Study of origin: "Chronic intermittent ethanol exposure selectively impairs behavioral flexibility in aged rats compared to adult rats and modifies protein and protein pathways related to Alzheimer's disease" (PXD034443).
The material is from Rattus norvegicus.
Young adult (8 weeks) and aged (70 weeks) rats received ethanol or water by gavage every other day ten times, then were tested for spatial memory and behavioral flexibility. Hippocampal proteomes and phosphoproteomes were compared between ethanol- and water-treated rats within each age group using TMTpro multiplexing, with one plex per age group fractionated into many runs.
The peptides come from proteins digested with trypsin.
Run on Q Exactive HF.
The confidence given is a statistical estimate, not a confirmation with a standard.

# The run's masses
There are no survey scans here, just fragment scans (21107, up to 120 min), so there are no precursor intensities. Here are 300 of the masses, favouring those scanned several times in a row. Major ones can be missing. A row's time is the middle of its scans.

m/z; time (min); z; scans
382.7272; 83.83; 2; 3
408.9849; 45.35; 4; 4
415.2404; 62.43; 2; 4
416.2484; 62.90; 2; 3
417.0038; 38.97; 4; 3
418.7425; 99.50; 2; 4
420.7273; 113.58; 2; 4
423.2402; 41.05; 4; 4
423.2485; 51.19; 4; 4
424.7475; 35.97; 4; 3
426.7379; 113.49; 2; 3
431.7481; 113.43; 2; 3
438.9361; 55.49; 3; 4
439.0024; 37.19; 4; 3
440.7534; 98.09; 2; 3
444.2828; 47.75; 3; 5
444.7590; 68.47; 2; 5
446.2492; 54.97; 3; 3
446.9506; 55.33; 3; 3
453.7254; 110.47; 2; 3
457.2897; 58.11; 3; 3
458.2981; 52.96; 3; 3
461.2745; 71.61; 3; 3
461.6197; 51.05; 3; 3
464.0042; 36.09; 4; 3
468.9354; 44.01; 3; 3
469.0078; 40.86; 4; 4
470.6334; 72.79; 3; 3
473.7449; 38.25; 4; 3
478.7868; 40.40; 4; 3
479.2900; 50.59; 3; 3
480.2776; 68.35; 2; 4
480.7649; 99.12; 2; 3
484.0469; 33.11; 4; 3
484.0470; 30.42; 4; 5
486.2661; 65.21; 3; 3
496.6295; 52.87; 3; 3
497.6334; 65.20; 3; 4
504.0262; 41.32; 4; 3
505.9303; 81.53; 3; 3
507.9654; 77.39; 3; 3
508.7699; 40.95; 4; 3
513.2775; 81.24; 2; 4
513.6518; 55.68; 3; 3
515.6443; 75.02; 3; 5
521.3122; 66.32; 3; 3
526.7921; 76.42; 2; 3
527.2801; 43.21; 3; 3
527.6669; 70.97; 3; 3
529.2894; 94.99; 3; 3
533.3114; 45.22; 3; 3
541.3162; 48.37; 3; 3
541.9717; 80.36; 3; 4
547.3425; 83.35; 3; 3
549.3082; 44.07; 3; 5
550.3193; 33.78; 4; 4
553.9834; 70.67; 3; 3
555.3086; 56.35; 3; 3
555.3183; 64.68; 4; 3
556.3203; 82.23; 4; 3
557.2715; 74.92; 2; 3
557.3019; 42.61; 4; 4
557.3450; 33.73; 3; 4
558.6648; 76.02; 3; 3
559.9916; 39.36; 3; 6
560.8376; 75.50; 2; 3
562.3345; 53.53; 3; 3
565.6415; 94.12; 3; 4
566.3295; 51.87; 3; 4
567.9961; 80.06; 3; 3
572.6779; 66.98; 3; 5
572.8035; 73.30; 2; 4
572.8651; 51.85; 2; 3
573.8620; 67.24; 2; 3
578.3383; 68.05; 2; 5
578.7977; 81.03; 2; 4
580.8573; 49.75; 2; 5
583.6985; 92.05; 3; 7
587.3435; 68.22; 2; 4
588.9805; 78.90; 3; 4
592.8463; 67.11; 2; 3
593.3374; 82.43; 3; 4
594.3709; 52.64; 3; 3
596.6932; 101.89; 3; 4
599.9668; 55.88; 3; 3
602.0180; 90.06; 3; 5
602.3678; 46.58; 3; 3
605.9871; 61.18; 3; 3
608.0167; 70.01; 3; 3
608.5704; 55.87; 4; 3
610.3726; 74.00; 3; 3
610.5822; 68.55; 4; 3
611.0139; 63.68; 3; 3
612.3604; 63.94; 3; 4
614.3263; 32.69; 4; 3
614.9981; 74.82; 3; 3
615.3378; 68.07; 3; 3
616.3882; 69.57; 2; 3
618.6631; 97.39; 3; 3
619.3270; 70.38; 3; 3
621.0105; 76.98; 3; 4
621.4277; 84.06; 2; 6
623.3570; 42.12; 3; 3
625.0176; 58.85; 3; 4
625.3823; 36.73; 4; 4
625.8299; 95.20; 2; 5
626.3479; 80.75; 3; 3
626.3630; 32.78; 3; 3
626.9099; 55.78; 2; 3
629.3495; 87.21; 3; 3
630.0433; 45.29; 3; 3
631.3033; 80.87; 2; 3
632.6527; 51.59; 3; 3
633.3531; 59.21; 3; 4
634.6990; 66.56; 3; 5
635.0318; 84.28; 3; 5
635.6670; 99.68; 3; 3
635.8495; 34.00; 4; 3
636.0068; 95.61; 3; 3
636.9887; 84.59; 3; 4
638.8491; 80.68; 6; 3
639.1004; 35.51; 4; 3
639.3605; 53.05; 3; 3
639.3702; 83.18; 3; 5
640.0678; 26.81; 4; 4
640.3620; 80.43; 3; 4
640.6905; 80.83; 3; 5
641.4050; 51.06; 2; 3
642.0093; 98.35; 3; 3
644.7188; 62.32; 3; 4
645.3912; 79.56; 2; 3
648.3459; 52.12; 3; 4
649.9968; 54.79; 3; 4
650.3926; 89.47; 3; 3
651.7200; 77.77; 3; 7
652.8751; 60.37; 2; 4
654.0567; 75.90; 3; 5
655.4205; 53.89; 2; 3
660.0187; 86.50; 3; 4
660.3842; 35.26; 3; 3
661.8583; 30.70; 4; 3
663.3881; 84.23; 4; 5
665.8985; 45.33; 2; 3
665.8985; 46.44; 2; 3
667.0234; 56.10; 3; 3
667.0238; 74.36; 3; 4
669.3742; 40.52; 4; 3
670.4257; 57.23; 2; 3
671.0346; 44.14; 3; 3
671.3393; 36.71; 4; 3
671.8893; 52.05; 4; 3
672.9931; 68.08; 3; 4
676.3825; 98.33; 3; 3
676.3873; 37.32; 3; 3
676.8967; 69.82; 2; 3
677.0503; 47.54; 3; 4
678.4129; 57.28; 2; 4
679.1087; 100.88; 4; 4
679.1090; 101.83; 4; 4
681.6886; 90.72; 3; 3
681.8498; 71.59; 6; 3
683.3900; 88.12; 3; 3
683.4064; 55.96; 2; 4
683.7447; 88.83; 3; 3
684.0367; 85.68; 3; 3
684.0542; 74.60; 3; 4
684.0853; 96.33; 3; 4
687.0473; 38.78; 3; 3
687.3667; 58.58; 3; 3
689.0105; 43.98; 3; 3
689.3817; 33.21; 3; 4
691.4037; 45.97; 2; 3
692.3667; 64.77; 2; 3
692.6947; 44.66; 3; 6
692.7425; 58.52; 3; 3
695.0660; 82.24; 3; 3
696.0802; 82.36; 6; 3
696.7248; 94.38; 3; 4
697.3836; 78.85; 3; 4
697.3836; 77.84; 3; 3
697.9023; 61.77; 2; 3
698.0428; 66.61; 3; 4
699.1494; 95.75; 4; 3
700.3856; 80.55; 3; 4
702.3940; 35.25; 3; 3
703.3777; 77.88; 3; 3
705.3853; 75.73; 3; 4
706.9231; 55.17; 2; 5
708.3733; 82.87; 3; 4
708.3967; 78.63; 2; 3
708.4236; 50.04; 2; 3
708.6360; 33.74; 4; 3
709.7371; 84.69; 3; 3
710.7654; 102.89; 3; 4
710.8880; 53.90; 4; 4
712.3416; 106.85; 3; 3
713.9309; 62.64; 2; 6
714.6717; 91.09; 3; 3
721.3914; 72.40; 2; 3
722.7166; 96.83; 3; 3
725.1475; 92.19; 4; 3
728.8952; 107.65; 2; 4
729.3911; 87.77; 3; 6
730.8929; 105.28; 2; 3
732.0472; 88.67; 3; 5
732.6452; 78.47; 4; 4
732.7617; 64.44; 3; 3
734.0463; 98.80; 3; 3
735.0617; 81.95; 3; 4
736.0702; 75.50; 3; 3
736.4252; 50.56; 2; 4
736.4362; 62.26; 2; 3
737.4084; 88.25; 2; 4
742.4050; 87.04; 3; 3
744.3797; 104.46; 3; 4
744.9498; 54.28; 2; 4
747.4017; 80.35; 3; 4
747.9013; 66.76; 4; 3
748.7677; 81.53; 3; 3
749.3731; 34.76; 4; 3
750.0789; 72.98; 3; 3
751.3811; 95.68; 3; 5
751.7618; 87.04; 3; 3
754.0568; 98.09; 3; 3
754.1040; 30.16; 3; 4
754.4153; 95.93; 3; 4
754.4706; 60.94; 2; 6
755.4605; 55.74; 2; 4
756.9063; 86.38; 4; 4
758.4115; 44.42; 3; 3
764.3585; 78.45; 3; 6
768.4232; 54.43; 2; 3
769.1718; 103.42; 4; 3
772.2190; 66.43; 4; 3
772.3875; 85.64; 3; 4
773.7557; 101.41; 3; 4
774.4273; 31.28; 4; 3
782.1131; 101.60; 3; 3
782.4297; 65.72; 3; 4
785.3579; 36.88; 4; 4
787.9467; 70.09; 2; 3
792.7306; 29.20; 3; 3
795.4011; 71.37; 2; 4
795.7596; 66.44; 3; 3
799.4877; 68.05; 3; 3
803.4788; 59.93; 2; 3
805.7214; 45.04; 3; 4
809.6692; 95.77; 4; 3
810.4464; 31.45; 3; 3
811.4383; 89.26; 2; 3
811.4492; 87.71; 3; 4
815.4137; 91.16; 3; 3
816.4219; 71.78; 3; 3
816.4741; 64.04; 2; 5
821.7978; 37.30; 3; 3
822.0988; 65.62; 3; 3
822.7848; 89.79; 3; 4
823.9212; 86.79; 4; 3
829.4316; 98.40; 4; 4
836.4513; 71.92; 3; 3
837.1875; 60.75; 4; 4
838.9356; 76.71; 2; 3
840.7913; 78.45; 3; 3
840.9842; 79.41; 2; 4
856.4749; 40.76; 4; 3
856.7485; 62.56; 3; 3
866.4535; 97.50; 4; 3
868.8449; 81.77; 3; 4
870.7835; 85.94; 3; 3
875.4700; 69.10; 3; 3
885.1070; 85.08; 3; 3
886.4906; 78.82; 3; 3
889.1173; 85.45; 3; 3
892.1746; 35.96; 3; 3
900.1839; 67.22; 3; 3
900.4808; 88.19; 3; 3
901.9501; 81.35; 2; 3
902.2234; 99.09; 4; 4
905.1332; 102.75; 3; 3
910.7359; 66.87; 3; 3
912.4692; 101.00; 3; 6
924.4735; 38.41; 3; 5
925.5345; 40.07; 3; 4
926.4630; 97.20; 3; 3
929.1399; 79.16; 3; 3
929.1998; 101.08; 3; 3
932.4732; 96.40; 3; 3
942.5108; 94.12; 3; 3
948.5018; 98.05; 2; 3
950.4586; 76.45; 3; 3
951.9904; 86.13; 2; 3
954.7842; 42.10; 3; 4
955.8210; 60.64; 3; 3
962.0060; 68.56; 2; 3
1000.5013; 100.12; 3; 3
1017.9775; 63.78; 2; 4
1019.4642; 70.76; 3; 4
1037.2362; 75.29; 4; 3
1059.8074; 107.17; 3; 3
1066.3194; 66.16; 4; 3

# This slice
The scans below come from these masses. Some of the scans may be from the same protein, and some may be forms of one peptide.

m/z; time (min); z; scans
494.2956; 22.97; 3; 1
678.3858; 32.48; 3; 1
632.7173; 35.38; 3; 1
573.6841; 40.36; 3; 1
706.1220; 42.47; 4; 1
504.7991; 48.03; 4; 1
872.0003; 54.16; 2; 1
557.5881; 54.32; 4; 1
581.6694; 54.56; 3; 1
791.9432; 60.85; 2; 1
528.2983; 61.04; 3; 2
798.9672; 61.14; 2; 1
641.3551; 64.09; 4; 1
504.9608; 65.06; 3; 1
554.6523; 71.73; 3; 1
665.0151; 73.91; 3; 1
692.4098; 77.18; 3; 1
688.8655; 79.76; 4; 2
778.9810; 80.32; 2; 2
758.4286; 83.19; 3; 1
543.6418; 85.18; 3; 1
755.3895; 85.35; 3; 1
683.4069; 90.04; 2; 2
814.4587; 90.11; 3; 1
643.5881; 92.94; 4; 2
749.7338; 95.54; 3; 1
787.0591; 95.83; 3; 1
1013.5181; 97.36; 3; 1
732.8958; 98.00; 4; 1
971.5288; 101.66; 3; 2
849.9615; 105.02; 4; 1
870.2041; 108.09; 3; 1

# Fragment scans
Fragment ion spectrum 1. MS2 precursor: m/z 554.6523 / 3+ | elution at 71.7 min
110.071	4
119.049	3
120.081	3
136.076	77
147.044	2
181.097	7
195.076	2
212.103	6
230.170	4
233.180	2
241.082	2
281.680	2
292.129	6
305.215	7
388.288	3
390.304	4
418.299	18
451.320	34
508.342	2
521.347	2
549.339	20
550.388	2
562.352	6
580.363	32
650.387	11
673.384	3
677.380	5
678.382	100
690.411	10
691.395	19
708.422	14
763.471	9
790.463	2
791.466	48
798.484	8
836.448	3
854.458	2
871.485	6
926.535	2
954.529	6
Annotated peaks: 678.38 b3, 136.08 imm Y, 791.47 b4, 451.32 y1, 580.36 y2, 549.34 b2, 691.40 y3-NH3, 418.30 b1, 708.42 y3, 650.39 a3, 690.41 y3-H2O, 763.47 a4, 305.22 intact tag, 292.13 YQ internal, 562.35 y2-H2O, 954.53 b5, 871.49 y4, 390.30 a1, 926.54 a5, 854.46 y4-NH3, 281.68 y2-H2O^2, 521.35 a2
Top candidate: [+304.2071]-LMEIYQEK[+304.2071], very high

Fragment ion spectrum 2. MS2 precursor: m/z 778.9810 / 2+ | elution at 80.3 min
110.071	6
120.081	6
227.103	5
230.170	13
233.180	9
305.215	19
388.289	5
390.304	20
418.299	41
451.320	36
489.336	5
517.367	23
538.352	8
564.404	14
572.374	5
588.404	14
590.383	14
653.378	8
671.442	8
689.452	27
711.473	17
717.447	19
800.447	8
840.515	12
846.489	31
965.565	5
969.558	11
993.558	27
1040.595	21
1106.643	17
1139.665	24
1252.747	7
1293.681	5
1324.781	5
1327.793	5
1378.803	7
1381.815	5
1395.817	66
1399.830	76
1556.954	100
Annotated peaks: 1556.95 precursor, 418.30 b1, 451.32 y1, 846.49 b5, 993.56 b6, 1139.67 y7, 517.37 b2, 1040.60 y6, 390.30 a1, 305.22 intact tag, 717.45 b4, 711.47 y3, 1106.64 b7, 588.40 b3, 564.40 y2, 840.52 y4, 969.56 y5, 120.08 imm F, 965.57 a6
Top candidate: [+304.2071]-IVAEEFLK[+304.2071], very high
Likely co-fragmented peptide: [+304.2071]-ALTVPELTQQM[+15.9949]FDSK[+304.2071], charge 3, m/z 778.10; its peaks: 489.34 b2, 538.35 y2, 590.38 b3, 653.38 y3, 689.45 b4, 800.45 y4

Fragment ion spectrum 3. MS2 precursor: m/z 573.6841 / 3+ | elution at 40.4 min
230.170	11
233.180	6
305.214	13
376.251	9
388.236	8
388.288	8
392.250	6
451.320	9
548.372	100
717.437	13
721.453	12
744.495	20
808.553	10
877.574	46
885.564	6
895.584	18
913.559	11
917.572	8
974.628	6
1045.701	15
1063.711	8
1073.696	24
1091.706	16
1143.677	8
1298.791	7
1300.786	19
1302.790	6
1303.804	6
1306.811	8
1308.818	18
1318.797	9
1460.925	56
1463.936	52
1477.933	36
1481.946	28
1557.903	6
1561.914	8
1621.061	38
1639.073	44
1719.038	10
Annotated peaks: nothing assigned
Top candidate: not identified

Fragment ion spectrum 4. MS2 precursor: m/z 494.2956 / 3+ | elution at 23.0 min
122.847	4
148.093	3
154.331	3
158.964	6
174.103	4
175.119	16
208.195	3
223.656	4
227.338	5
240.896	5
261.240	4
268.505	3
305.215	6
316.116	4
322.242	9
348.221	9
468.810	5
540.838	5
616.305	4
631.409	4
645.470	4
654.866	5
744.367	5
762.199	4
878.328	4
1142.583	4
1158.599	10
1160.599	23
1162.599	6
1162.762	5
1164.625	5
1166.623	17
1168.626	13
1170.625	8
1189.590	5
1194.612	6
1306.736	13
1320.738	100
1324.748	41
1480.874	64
Annotated peaks: 1480.87 precursor, 175.12 y1, 305.22 intact tag, 468.81 b3^2, 540.84 b5^2, 744.37 y7, 616.31 y6
Top candidate: [+304.2071]-K[+304.2071]QASGPER, high

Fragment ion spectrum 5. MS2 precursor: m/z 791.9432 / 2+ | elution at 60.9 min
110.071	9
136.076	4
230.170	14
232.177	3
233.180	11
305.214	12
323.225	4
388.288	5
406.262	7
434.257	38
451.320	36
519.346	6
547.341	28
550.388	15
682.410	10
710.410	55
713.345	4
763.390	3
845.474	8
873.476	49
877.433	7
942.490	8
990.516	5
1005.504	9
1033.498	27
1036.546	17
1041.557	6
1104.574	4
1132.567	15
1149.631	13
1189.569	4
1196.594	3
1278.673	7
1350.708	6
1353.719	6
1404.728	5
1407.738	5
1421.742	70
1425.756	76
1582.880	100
Annotated peaks: 1582.88 precursor, 710.41 b3, 873.48 b4, 434.26 b1, 451.32 y1, 547.34 b2, 1033.50 b5, 1036.55 y5, 1132.57 b6, 550.39 y2, 1149.63 y6, 305.21 intact tag, 682.41 a3, 1005.50 a5, 845.47 a4, 406.26 a1, 519.35 a2, 1104.57 a6, 136.08 imm Y
Top candidate: [+304.2071]-ELYYC[+57.0215]VK[+304.2071], very high

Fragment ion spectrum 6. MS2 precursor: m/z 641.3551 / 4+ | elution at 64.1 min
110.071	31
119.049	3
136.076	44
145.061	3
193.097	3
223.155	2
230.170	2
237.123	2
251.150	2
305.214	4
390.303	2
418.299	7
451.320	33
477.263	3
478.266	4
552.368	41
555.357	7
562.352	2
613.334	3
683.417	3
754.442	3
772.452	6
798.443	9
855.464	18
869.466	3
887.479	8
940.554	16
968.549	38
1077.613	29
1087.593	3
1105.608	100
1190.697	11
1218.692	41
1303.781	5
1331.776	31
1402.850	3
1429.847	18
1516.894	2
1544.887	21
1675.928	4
Annotated peaks: 1105.61 b7, 136.08 imm Y, 1218.69 b8, 552.37 y2, 968.55 b6, 451.32 y1, 1331.78 b9, 110.07 imm H, 1077.61 a7, 1544.89 b11, 855.46 b5, 940.55 a6, 1190.70 a8, 798.44 b4, 887.48 y5, 418.30 b1, 555.36 b2, 772.45 y4, 1303.78 a9, 1675.93 b12, 305.21 intact tag, 1087.59 b7-H2O, 869.47 y5-H2O, 683.42 b3, 754.44 y4-H2O, 223.16 IH-CO internal, 251.15 IH internal, 1516.89 a11, 390.30 a1
Top candidate: [+304.2071]-IHQDGIHILVNMN[+0.9840]GYTK[+304.2071], very high

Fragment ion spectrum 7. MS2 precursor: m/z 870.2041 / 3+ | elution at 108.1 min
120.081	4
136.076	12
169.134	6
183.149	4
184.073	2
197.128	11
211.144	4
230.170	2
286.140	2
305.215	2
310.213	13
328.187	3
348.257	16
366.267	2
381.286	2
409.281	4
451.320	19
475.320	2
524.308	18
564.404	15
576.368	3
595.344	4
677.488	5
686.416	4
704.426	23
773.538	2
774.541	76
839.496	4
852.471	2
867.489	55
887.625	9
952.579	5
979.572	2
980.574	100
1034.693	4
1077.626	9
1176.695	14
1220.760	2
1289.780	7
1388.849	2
Annotated peaks: 980.57 b6, 774.54 y4, 867.49 b5, 704.43 b4, 451.32 y1, 524.31 PVLVD internal, 564.40 y2, 1176.70 b8, 310.21 IPV internal, 136.08 imm Y, 197.13 PV internal, 1077.63 b7, 887.63 y5, 1289.78 b9, 169.13 PV-CO internal, 952.58 a6, 677.49 y3, 211.14 IP internal, 595.34 PVLVDA internal, 183.15 IP-CO internal, 686.42 b4-H2O, 409.28 PVLV internal, 839.50 a5, 120.08 imm F, 1034.69 y6, 328.19 LVD internal, 576.37 b3, 475.32 b2, 1388.85 b10, 1220.76 y8, 305.22 intact tag, 286.14 VDA internal
Top candidate: [+304.2071]-GLTQYIPVLVDAFLPLLK[+304.2071], very high

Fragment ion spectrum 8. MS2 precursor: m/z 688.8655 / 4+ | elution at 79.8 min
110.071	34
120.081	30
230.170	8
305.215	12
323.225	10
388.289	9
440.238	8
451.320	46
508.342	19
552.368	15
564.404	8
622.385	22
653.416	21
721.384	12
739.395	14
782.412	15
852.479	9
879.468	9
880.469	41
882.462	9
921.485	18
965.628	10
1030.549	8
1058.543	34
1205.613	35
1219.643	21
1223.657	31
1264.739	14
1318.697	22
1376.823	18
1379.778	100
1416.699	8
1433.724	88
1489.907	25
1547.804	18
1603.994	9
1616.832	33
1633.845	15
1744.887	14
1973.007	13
Annotated peaks: 451.32 y1, 110.07 imm H, 120.08 imm F, 622.39 y3, 508.34 y2, 782.41 y4, 305.22 intact tag, 879.47 y5, 440.24 y5^2
Top candidate: [+304.2071]-VMAEANHFIDLSQIPC[+57.0215]NGK[+304.2071], high

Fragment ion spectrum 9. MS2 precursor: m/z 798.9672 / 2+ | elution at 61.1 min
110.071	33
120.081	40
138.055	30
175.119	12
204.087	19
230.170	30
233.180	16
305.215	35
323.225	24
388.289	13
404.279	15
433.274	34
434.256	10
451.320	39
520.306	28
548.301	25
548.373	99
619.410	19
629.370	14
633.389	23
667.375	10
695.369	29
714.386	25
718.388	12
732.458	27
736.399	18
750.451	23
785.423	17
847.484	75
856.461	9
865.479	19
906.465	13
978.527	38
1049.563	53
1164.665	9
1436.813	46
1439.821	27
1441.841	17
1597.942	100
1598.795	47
Annotated peaks: 548.37 y2, 847.48 b5, 1049.56 b7, 451.32 y1, 978.53 b6, 305.22 intact tag, 433.27 b1, 520.31 b2, 732.46 b4, 633.39 b3, 750.45 y4, 619.41 y3, 865.48 y5, 1164.67 y8
Top candidate: [+304.2071]-QSLVDMAPK[+304.2071], very high

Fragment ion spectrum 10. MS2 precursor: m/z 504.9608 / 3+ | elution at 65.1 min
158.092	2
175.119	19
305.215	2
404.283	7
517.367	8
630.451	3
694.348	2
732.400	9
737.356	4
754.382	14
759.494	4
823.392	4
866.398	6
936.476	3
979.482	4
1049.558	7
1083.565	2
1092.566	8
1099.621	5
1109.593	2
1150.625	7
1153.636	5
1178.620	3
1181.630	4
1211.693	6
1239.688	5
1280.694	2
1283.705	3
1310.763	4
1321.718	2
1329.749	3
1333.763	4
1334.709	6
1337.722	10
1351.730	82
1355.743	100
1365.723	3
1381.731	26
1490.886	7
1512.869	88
Annotated peaks: 1512.87 precursor, 175.12 y1, 732.40 y7, 517.37 b2, 1092.57 y10-NH3, 404.28 b1, 1211.69 a9, 866.40 y8-NH3, 1239.69 b9, 979.48 y9-NH3, 630.45 b3, 1109.59 y10, 305.22 intact tag, 1321.72 b10-NH3, 158.09 y1-NH3
Top candidate: [+304.2071]-VLIEGSINSVR with a sodium ion in place of a proton (+21.982 Da) (unlocalised), high

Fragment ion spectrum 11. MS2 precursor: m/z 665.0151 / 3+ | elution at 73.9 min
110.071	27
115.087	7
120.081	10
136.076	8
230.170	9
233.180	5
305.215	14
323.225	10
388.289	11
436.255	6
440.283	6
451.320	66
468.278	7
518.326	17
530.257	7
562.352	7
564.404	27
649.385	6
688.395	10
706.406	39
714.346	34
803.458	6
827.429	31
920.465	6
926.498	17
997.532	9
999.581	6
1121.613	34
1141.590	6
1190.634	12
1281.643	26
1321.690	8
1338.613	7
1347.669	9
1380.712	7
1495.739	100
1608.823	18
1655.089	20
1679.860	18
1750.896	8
Annotated peaks: 451.32 y1, 714.35 b3, 827.43 b4, 564.40 y2, 110.07 imm H, 926.50 b5, 305.22 intact tag, 997.53 b6, 136.08 imm Y, 1141.59 b8, 436.26 b1
Top candidate: [+304.2071]-MYDLVAGSHC[+47.9847]LK[+304.2071], high

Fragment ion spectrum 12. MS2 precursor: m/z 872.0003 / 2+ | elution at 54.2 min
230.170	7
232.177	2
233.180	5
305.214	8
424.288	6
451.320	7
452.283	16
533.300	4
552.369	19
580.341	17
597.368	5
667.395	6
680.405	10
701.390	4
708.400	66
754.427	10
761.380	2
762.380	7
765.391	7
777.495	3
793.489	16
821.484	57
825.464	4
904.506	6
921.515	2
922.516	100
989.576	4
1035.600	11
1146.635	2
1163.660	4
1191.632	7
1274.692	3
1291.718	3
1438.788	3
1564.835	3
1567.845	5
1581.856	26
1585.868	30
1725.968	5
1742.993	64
Annotated peaks: 922.52 y6, 708.40 b3, 1742.99 precursor, 821.48 b4, 552.37 y2, 580.34 b2, 452.28 b1, 793.49 a4, 1035.60 y7, 754.43 y4, 680.41 a3, 305.21 intact tag, 1191.63 b8, 451.32 y1, 424.29 a1, 904.51 y6-H2O, 667.40 y3, 825.46 y5, 989.58 b6, 1163.66 y8, 1291.72 y9, 1146.64 y8-NH3
Top candidate: [+304.2071]-FQQIPASDTK[+304.2071], very high

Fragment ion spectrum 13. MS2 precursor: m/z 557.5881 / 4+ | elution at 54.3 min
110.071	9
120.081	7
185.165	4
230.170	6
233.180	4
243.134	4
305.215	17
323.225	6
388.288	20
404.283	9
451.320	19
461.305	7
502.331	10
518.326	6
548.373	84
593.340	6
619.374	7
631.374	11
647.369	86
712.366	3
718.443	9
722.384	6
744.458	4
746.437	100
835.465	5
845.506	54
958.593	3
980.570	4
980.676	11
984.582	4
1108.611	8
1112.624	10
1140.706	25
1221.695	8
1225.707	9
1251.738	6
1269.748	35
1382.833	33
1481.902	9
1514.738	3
Annotated peaks: 746.44 b5, 647.37 b4, 548.37 y2, 845.51 b6, 1269.75 y5, 1382.83 y6, 1140.71 y4, 451.32 y1, 305.22 intact tag, 980.68 y3, 718.44 a5, 1481.90 y7, 404.28 b1, 619.37 a4, 461.31 b2, 518.33 b3, 593.34 C[+57.0215]K[+304.2071] internal, 1251.74 y5-H2O, 722.38 EC[+57.0215]K[+304.2071] internal, 835.47 IEC[+57.0215]K[+304.2071] internal, 243.13 IE internal, 958.59 b7
Top candidate: [+304.2071]-VGGEVVIEC[+57.0215]K[+304.2071]PK[+304.2071], very high

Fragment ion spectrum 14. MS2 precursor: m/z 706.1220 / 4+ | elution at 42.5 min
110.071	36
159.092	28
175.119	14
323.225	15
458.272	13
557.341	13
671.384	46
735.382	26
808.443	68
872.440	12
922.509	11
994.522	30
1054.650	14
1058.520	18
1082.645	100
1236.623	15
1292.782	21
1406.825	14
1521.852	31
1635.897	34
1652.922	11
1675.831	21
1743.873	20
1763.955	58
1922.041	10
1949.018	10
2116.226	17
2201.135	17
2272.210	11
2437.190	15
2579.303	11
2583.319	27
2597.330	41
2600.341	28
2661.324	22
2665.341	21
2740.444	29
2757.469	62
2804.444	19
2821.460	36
Annotated peaks: 1082.65 b5, 808.44 y7-CH4SO, 1763.96 b11, 671.38 y6-CH4SO, 110.07 imm H, 2821.46 precursor, 1635.90 b10, 1521.85 b9, 994.52 y8-CH4SO, 159.09 imm W, 735.38 y6, 1292.78 b7, 1675.83 y14-CH4SO, 1058.52 y8, 2201.14 b14, 1236.62 y10-CH4SO, 175.12 y1, 1054.65 a5, 1406.83 b8, 458.27 y4-CH4SO, 557.34 y5-CH4SO, 872.44 y7
Top candidate: [+304.2071]-GSSNK[+304.2071]PLNDNQWHNVM[+15.9949]ISR, very high

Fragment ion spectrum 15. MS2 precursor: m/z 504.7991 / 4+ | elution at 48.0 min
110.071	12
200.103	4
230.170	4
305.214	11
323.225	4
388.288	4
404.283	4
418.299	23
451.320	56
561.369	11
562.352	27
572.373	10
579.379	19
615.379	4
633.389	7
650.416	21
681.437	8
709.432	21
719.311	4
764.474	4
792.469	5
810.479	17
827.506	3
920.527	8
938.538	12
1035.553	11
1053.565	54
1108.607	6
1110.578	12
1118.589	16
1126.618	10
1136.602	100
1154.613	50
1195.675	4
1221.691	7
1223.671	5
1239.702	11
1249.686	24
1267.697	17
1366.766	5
Annotated peaks: 1136.60 b8-H2O, 451.32 y1, 1053.57 b7, 1154.61 b8, 562.35 y2-NH3, 1249.69 b9-H2O, 418.30 b1, 709.43 b4, 650.42 y3, 579.38 y2, 810.48 b5, 1267.70 b9, 938.54 b6, 110.07 imm H, 1239.70 a9, 1035.55 b7-H2O, 305.21 intact tag, 561.37 y2-H2O, 1126.62 a8, 572.37 b3, 920.53 b6-H2O, 681.44 a4, 633.39 y3-NH3, 792.47 b5-H2O, 1366.77 b10, 200.10 AQ internal
Top candidate: [+304.2071]-LPGHTQDTLVAQK[+304.2071], very high

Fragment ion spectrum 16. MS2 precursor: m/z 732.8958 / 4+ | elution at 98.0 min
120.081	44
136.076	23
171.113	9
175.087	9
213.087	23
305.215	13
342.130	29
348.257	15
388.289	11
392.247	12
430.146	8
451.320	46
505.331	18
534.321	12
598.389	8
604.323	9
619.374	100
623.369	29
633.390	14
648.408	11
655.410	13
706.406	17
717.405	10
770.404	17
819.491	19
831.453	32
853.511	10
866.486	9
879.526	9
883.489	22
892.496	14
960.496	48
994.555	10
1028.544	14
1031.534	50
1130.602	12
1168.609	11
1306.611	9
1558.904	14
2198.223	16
Annotated peaks: 619.37 b3, 1031.53 b7, 960.50 b6, 451.32 y1, 831.45 b5, 342.13 PDE internal, 623.37 y3, 213.09 PD internal, 136.08 imm Y, 883.49 y5, 819.49 y5-CH4SO, 505.33 b2, 706.41 y4-CH4SO, 770.40 y4, 305.22 intact tag, 392.25 b1, 1130.60 b8, 171.11 AV internal
Top candidate: [+304.2071]-SINPDEAVAYGAAVQAAILM[+15.9949]GDK[+304.2071], very high

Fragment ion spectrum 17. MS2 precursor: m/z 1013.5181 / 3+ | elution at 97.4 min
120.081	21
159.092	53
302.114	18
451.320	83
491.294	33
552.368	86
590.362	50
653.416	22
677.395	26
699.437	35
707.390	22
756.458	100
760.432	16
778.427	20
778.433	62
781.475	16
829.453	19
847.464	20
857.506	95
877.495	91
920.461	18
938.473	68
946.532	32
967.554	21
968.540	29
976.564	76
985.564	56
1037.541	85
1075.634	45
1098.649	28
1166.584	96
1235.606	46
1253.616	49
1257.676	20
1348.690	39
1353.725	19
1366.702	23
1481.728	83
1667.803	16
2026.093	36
Annotated peaks: 756.46 y4, 1166.58 b7, 857.51 y5, 552.37 y2, 1037.54 b6, 1481.73 b10, 451.32 y1, 938.47 b5, 985.56 y6, 159.09 imm W, 590.36 b2, 1253.62 b8, 1235.61 b8-H2O, 1348.69 b9-H2O, 699.44 y3, 491.29 b1, 968.54 y6-NH3, 1098.65 y7, 677.40 b3, 1366.70 b9, 120.08 imm F, 967.55 y6-H2O, 1353.73 y10-H2O, 920.46 b5-H2O, 302.11 DW internal, 1667.80 b11, 760.43 b4-H2O
Top candidate: [+304.2071]-WVSTC[+57.0215]VESLDWDSAIQTGFTK[+304.2071], very high

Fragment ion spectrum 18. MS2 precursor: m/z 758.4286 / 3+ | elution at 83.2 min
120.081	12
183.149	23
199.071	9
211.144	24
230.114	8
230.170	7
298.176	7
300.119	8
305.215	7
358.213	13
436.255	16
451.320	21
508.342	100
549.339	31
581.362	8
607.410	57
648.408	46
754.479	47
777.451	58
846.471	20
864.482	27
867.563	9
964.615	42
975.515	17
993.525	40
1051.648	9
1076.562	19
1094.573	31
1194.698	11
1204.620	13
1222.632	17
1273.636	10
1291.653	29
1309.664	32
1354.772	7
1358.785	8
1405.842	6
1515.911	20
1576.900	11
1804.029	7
Annotated peaks: 508.34 y2, 777.45 b4, 607.41 y3, 754.48 y4, 648.41 b3, 964.62 y6, 993.53 b6, 1309.66 b9, 1094.57 b7, 549.34 b2, 1291.65 b9-H2O, 864.48 b5, 211.14 PL internal, 183.15 PL-CO internal, 451.32 y1, 846.47 b5-H2O, 1076.56 b7-H2O, 1222.63 b8, 975.52 b6-H2O, 436.26 b1, 1204.62 b8-H2O, 358.21 PLF internal, 120.08 imm F, 867.56 y5, 1051.65 y7, 230.11 TQ internal, 305.22 intact tag, 298.18 SPL internal
Top candidate: [+304.2071]-MIVESETQSPLFVGK[+304.2071], very high

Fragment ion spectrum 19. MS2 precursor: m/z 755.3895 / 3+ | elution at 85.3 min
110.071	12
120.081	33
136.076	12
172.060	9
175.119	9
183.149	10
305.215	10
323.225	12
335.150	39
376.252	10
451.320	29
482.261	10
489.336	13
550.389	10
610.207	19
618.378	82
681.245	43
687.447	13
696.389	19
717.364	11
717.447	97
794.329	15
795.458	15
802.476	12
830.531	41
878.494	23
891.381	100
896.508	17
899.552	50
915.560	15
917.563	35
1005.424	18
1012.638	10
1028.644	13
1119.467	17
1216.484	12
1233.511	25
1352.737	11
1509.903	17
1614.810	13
Annotated peaks: 891.38 y7, 717.45 b4, 618.38 b3, 899.55 b6-H2O, 681.25 y5, 830.53 b5, 335.15 y2, 917.56 b6, 1233.51 y10, 610.21 y4, 1005.42 y8, 1119.47 y9, 794.33 y6, 489.34 b2, 1216.48 y10-NH3, 376.25 b1, 1012.64 b7-H2O, 305.22 intact tag, 175.12 y1
Top candidate: [+304.2071]-ALEVLSINNNPLAC[+57.0215]DC[+57.0215]R isolated at M+1, very high

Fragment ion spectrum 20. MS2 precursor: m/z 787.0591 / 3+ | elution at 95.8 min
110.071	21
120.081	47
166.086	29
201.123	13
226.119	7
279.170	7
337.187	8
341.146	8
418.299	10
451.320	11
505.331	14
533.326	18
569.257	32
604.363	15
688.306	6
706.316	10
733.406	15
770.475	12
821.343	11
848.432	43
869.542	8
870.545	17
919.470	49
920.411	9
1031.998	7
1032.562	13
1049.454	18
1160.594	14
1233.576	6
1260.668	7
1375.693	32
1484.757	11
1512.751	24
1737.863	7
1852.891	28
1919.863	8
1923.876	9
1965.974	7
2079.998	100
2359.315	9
Annotated peaks: 919.47 b6, 120.08 imm F, 848.43 b5, 1375.69 b10, 569.26 PQDLD internal, 166.09 y1, 1852.89 b14, 1512.75 b11, 110.07 imm H, 533.33 b2, 604.36 b3, 733.41 b4, 505.33 a2, 1032.56 b7, 1484.76 a11, 418.30 b1, 1923.88 y17-H2O, 341.15 PQD internal, 1260.67 b9, 1965.97 b15, 1737.86 b13, 226.12 PQ internal, 1032.00 b16-H2O^2, 279.17 y2
Top candidate: [+304.2071]-LDAEDAIEVDHPQDLDIF, very high

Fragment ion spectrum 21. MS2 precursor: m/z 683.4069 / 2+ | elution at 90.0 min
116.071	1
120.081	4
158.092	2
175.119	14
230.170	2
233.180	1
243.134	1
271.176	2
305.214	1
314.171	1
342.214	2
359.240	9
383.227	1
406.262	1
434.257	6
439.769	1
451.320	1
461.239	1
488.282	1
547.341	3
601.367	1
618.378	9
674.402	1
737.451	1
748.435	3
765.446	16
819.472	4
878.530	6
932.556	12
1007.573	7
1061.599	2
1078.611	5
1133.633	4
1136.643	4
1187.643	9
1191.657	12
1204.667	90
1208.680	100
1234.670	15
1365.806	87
Annotated peaks: 1365.81 precursor, 765.45 b4, 175.12 y1, 932.56 y8, 618.38 b3, 359.24 y3, 1007.57 b6, 434.26 b1, 878.53 b5, 1078.61 b7, 819.47 y7, 120.08 imm F, 547.34 b2, 748.44 y6, 158.09 y1-NH3, 271.18 y2-NH3, 342.21 y3-NH3, 601.37 y5, 406.26 a1, 737.45 a4, 314.17 LEA internal, 461.24 AFLE internal, 674.40 precursor-H2O^2, 305.21 intact tag, 488.28 y4
Top candidate: [+304.2071]-ELAFLEALR, very high

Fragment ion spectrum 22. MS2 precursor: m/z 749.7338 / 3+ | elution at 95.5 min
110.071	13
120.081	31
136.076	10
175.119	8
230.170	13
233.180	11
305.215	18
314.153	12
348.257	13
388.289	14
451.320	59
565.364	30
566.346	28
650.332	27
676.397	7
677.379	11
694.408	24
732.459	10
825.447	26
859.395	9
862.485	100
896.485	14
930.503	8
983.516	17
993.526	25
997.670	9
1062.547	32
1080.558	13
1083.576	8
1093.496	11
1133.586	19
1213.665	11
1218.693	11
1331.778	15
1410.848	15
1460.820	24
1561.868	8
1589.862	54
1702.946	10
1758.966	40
Annotated peaks: 862.49 b5, 451.32 y1, 1062.55 b7-H2O, 566.35 y2, 650.33 b3, 825.45 y4, 993.53 b6, 694.41 y3, 1133.59 b8-H2O, 305.22 intact tag, 983.52 y6, 896.49 y5, 1080.56 b7, 677.38 y3-NH3, 676.40 y3-H2O
Top candidate: [+304.2071]-DTEVLMSALSAMQDK[+304.2071], very high

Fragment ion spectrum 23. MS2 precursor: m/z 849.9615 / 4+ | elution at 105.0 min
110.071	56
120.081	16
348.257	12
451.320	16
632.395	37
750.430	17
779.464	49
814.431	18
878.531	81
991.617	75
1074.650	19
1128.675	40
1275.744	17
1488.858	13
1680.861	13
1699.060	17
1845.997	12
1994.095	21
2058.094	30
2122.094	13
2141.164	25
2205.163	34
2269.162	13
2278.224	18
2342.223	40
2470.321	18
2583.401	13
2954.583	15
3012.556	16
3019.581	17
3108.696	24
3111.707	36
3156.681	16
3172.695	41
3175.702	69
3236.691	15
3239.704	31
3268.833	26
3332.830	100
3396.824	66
Annotated peaks: 878.53 b5, 991.62 b6, 3396.82 precursor, 110.07 imm H, 779.46 b4, 2342.22 y14-CH4SO, 1128.68 b7, 632.40 b3, 2205.16 y13-CH4SO, 2058.09 y12-CH4SO, 2470.32 b15, 814.43 y4, 750.43 y4-CH4SO, 1275.74 b8, 120.08 imm F, 451.32 y1, 1680.86 b11, 2583.40 b16, 1488.86 y7, 2122.09 y12, 2269.16 y13
Top candidate: [+304.2071]-LVDFVIHFM[+15.9949]EEIDK[+304.2071]EISEM[+15.9949]K[+304.2071], very high

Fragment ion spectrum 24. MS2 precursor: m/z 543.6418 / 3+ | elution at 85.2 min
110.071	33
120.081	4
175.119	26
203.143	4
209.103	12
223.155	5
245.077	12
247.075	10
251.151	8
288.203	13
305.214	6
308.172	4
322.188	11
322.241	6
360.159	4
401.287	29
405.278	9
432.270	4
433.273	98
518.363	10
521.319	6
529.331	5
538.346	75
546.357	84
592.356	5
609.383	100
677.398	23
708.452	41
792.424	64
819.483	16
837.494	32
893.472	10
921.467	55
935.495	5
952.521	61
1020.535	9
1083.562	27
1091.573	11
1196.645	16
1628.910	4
Annotated peaks: 609.38 y5, 433.27 b1, 546.36 b2, 538.35 y4, 792.42 b4, 952.52 y8, 921.47 b5, 708.45 y6, 110.07 imm H, 837.49 y7, 401.29 y3, 1083.56 y9, 175.12 y1, 677.40 b3, 1196.65 y10, 819.48 y7-H2O, 288.20 y2, 245.08 DE internal, 209.10 AH internal, 322.19 AHL internal, 1091.57 b7, 518.36 a2, 893.47 a5, 247.08 MD internal, 1020.54 b6, 405.28 a1, 251.15 HL internal, 305.21 intact tag, 521.32 y4-NH3, 529.33 b2-NH3, 592.36 y5-NH3, 935.50 y8-NH3, 223.16 HL-CO internal, 1628.91 precursor, 360.16 LMD internal, 308.17 VAH internal
Top candidate: [+304.2071]-QLMDEVAHLLR, very high

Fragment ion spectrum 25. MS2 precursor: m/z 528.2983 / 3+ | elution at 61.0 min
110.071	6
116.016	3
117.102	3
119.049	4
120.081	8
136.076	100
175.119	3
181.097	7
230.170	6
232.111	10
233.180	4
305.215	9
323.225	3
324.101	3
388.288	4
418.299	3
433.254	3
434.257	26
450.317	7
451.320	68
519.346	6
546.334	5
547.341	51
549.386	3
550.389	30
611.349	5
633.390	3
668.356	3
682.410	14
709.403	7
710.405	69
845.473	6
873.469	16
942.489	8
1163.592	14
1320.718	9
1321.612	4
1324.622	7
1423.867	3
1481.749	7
The same neutral mass as scan 5, in a different charge state and at about the same time. Recurring here: scan 5's b1, b2, b3, b4, y1 and y2.
Annotated peaks: 136.08 imm Y, 710.41 b3, 451.32 y1, 547.34 b2, 550.39 y2, 434.26 b1, 873.47 b4, 682.41 a3, 305.22 intact tag, 845.47 a4, 519.35 a2, 324.10 YC[+57.0215] internal
Top candidate: [+304.2071]-ELYYC[+57.0215]VK[+304.2071], very high

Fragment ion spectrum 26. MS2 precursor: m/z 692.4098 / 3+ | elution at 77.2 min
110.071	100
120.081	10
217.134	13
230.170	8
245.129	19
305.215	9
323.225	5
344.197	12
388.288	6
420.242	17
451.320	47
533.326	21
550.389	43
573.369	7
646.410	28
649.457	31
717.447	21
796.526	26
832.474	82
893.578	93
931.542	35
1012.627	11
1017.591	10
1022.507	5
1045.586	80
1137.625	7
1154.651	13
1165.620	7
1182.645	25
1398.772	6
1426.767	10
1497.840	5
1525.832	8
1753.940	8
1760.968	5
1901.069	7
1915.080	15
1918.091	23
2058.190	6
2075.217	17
Annotated peaks: 110.07 imm H, 893.58 y5, 832.47 b5, 1045.59 b7, 451.32 y1, 550.39 y2, 931.54 b6, 649.46 y3, 646.41 b3, 796.53 y4, 1182.65 b8, 717.45 b4, 533.33 b2, 245.13 PF internal, 420.24 b1, 2075.22 precursor, 217.13 PF-CO internal, 1154.65 a8, 344.20 PFV internal, 1426.77 b10, 1017.59 a7, 120.08 imm F, 305.22 intact tag, 1525.83 b11, 1165.62 b8-NH3, 1398.77 a10, 1497.84 a11
Top candidate: [+304.2071]-DILADVNHPFVVK[+304.2071], very high

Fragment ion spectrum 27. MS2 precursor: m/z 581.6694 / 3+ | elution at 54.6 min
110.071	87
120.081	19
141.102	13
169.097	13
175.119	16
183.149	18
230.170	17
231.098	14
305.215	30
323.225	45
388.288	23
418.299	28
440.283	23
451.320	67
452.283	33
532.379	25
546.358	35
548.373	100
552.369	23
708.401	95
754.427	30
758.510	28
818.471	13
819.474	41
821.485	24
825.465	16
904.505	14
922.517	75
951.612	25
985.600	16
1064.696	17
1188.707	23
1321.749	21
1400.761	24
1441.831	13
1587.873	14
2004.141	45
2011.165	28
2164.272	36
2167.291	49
Same neutral mass as scan 12, at another charge and at about the same time. Recurring here: scan 12's b1, b3, b4, y1, y2, y4, y5 and y6.
Annotated peaks: 708.40 b3, 922.52 y6, 451.32 y1, 452.28 b1, 305.22 intact tag, 754.43 y4, 821.49 b4, 552.37 y2, 120.08 imm F, 825.47 y5, 904.51 y6-H2O
Top candidate: [+304.2071]-FQQIPASDTK[+304.2071], very high

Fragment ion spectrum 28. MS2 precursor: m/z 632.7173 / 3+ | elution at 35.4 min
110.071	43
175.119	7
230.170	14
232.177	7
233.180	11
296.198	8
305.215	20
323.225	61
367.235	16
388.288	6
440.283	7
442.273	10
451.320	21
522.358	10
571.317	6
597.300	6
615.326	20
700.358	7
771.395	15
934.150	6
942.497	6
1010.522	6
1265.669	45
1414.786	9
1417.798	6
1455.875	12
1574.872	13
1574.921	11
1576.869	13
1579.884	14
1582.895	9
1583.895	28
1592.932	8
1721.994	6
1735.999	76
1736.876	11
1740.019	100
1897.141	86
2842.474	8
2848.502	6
Annotated peaks: 110.07 imm H, 451.32 y1, 305.22 intact tag, 771.40 b4, 442.27 b1, 700.36 b3, 571.32 b2
Top candidate: [+304.2071]-HEEALK[+304.2071]EK[+304.2071], high

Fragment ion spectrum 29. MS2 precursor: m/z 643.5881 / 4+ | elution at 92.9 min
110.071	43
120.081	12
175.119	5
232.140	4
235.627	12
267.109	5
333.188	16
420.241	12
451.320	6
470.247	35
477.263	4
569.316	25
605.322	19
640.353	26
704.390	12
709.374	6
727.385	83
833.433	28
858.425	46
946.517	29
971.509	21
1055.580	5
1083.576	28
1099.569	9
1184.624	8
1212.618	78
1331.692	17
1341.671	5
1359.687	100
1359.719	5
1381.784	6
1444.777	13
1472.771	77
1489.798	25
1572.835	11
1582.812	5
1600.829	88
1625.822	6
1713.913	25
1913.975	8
Annotated peaks: 1359.69 b9, 1600.83 b11, 727.39 y7, 1212.62 b8, 1472.77 b10, 858.43 y8, 110.07 imm H, 470.25 y4, 946.52 b6, 1083.58 b7, 833.43 b5, 640.35 y6, 569.32 y5, 1713.91 b12, 971.51 y9, 605.32 b3, 1331.69 a9, 333.19 y3, 1444.78 a10, 235.63 y4^2, 704.39 b4, 120.08 imm F, 420.24 b1, 1572.84 a11, 1099.57 y10, 1913.98 b14-H2O, 1184.62 a8, 1625.82 y14, 709.37 y7-H2O, 1359.72 y12, 1055.58 a7, 267.11 HE internal, 1582.81 b11-H2O, 175.12 y1, 1341.67 b9-H2O, 232.14 y2, 477.26 b2
Top candidate: [+304.2071]-N[+0.9840]GQVELHEFLQLMSAVHTGR, very high

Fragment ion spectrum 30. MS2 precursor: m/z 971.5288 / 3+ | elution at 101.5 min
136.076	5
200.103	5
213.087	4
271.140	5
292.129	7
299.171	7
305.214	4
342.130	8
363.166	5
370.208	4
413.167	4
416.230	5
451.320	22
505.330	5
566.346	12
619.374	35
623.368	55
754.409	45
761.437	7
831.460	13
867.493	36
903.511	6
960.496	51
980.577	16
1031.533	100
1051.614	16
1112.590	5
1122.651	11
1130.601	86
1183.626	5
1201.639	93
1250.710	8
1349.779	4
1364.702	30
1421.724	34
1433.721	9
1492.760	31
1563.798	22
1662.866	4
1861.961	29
Against scan 16, the neutral mass is about 15.99 Da lighter. The peaks in common include scan 16's b2, b3, b5, b6, b7, b8, y1 and y3. Shifted by that mass: scan 16's y4 to 754.41, y5 to 867.49.
Annotated peaks: 1031.53 b7, 1201.64 b9, 1130.60 b8, 623.37 y3, 960.50 b6, 754.41 y4, 867.49 y5, 619.37 b3, 1421.72 b11, 1492.76 b12, 1364.70 b10, 1861.96 b16, 1563.80 b13, 451.32 y1, 980.58 y6, 1051.61 y7, 831.46 b5, 566.35 y2, 1122.65 y8, 1250.71 y9, 342.13 PDE internal, 299.17 AVQ internal, 292.13 AYG internal, 363.17 AYGA internal, 505.33 b2, 200.10 QA internal, 136.08 imm Y, 271.14 QAA internal, 1183.63 b9-H2O, 1112.59 b8-H2O, 370.21 AAVQ internal, 1662.87 b14, 1349.78 y10, 413.17 PDEA internal, 305.21 intact tag, 213.09 PD internal
Top candidate: [+304.2071]-SINPDEAVAYGAAVQAAILMGDK[+304.2071], very high

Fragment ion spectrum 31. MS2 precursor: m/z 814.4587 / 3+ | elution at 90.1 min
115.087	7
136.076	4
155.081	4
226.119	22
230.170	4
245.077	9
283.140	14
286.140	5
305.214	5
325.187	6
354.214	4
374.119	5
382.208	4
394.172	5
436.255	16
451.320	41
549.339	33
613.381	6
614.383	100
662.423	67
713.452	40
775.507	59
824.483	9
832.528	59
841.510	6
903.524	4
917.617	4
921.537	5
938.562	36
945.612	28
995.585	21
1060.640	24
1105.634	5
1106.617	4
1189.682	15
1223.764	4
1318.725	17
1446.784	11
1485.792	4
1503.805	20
Annotated peaks: 614.38 y2, 662.42 b3, 775.51 b4, 832.53 b5, 451.32 y1, 713.45 y3, 938.56 y5, 549.34 b2, 945.61 b6, 1060.64 b7, 226.12 PQ internal, 995.59 y6, 1503.81 b11, 1318.73 b9, 436.26 b1, 1189.68 b8, 283.14 QGP internal, 1446.78 b10, 824.48 y4-NH3, 245.08 DE internal, 841.51 y4, 325.19 PQV internal, 286.14 GID internal, 921.54 y5-NH3, 374.12 DEE internal, 305.21 intact tag, 917.62 a6, 155.08 GP internal, 1485.79 b11-H2O, 382.21 GPQV internal, 136.08 imm Y, 1106.62 y7-NH3
Top candidate: [+304.2071]-MILIGIDEEQGPQVYK[+304.2071], very high

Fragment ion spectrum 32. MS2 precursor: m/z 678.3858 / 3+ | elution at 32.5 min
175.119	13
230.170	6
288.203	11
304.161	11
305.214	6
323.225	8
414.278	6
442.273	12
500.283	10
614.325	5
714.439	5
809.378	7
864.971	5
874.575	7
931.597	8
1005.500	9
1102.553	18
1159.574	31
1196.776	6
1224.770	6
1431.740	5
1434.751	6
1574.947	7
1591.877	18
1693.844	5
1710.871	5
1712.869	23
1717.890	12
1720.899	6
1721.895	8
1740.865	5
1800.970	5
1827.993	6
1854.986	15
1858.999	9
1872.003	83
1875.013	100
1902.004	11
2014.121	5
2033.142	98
Annotated peaks: 2033.14 precursor, 1159.57 y10, 1591.88 y11, 1102.55 y9, 175.12 y1, 442.27 b1, 304.16 y2, 1005.50 y8, 931.60 b3, 874.58 b2, 809.38 y6, 305.21 intact tag, 414.28 a1, 1224.77 b6, 1196.78 a6
Top candidate: [+304.2071]-HK[+304.2071]GPPVFTQEER, very high

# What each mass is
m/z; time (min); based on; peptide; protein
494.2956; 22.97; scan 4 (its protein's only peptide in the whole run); [+304.2071]-K[+304.2071]QASGPER; Cryab (rests on one peptide)
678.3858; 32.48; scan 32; [+304.2071]-HK[+304.2071]GPPVFTQEER; Pcyt2
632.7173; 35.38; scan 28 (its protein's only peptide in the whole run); [+304.2071]-HEEALK[+304.2071]EK[+304.2071]; Rsph10b (rests on one peptide)
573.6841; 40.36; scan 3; not assigned; -
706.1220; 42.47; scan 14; [+304.2071]-GSSNK[+304.2071]PLNDNQWHNVM[+15.9949]ISR; Nrxn1
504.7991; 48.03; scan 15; [+304.2071]-LPGHTQDTLVAQK[+304.2071]; Chat
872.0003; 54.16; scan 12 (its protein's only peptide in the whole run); [+304.2071]-FQQIPASDTK[+304.2071]; Rgs14 (rests on one peptide)
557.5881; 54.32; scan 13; [+304.2071]-VGGEVVIEC[+57.0215]K[+304.2071]PK[+304.2071]; Cntn4
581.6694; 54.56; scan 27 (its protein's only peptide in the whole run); [+304.2071]-FQQIPASDTK[+304.2071]; Rgs14 (rests on one peptide)
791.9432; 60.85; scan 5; [+304.2071]-ELYYC[+57.0215]VK[+304.2071]; Madd
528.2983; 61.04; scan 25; [+304.2071]-ELYYC[+57.0215]VK[+304.2071]; Madd
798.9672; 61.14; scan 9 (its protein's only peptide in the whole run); [+304.2071]-QSLVDMAPK[+304.2071]; Polr2e (rests on one peptide)
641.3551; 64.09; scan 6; [+304.2071]-IHQDGIHILVNMN[+0.9840]GYTK[+304.2071]; Ogt
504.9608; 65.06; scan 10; [+304.2071]-VLIEGSINSVR with a sodium ion in place of a proton (+21.982 Da); the site is not settled; Arpc4
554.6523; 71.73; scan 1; [+304.2071]-LMEIYQEK[+304.2071]; Gcn1
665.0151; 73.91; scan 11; [+304.2071]-MYDLVAGSHC[+47.9847]LK[+304.2071]; Gpd2
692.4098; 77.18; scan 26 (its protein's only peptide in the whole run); [+304.2071]-DILADVNHPFVVK[+304.2071]; Rps6ka1 (rests on one peptide)
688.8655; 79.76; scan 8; [+304.2071]-VMAEANHFIDLSQIPC[+57.0215]NGK[+304.2071]; Ogt
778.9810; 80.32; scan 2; [+304.2071]-IVAEEFLK[+304.2071]; Arpc4
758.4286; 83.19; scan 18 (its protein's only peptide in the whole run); [+304.2071]-MIVESETQSPLFVGK[+304.2071]; Serpina1 (rests on one peptide)
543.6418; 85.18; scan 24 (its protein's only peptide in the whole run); [+304.2071]-QLMDEVAHLLR; Ptprn2 (rests on one peptide)
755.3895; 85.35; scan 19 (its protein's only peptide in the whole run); [+304.2071]-ALEVLSINNNPLAC[+57.0215]DC[+57.0215]R isolated at M+1; Lingo2 (rests on one peptide)
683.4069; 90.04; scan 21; [+304.2071]-ELAFLEALR; Pcyt2
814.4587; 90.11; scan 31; [+304.2071]-MILIGIDEEQGPQVYK[+304.2071]; Psma6
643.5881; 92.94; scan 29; [+304.2071]-N[+0.9840]GQVELHEFLQLMSAVHTGR; Gpd2
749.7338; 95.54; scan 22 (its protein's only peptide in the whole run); [+304.2071]-DTEVLMSALSAMQDK[+304.2071]; Maco1 (rests on one peptide)
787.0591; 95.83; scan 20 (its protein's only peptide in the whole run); [+304.2071]-LDAEDAIEVDHPQDLDIF; Phax (rests on one peptide)
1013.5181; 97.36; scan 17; [+304.2071]-WVSTC[+57.0215]VESLDWDSAIQTGFTK[+304.2071]; Hebp2
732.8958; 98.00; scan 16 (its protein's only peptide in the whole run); [+304.2071]-SINPDEAVAYGAAVQAAILM[+15.9949]GDK[+304.2071]; Hspa1b (or a close relative) (rests on one peptide)
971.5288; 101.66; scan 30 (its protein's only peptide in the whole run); [+304.2071]-SINPDEAVAYGAAVQAAILMGDK[+304.2071]; Hspa1b (or a close relative) (rests on one peptide)
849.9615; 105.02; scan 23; [+304.2071]-LVDFVIHFM[+15.9949]EEIDK[+304.2071]EISEM[+15.9949]K[+304.2071]; Arpc4
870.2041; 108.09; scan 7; [+304.2071]-GLTQYIPVLVDAFLPLLK[+304.2071]; Gcn1

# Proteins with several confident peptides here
- Scans 1 and 7: 2 peptides of Stalled ribosome sensor GCN1 (Gcn1, F1LRI5). These scans cover residues 872-889 and 1201-1208 of its 2671 residues.
- Scans 2, 10 and 23: 3 peptides of Actin related protein 2/3 complex, subunit 4 (Arpc4, A0ABZ3NNN1). These scans cover residues 61-71, 176-195 and 204-211 of its 213 residues.
- Scans 6 and 8: 2 peptides of UDP-N-acetylglucosamine--peptide N-acetylglucosaminyltransferase 110 kDa subunit (Ogt, P56558). These scans cover residues 595-613 and 618-634 of its 1036 residues.
- Scans 11 and 29: 2 peptides of Glycerol-3-phosphate dehydrogenase, mitochondrial (Gpd2, P35571). These scans cover residues 179-190 and 676-695 of its 727 residues.
- Scans 21 and 32: 2 peptides of Ethanolamine-phosphate cytidylyltransferase (Pcyt2, O88637). These scans cover residues 65-76 and 385-393 of its 404 residues.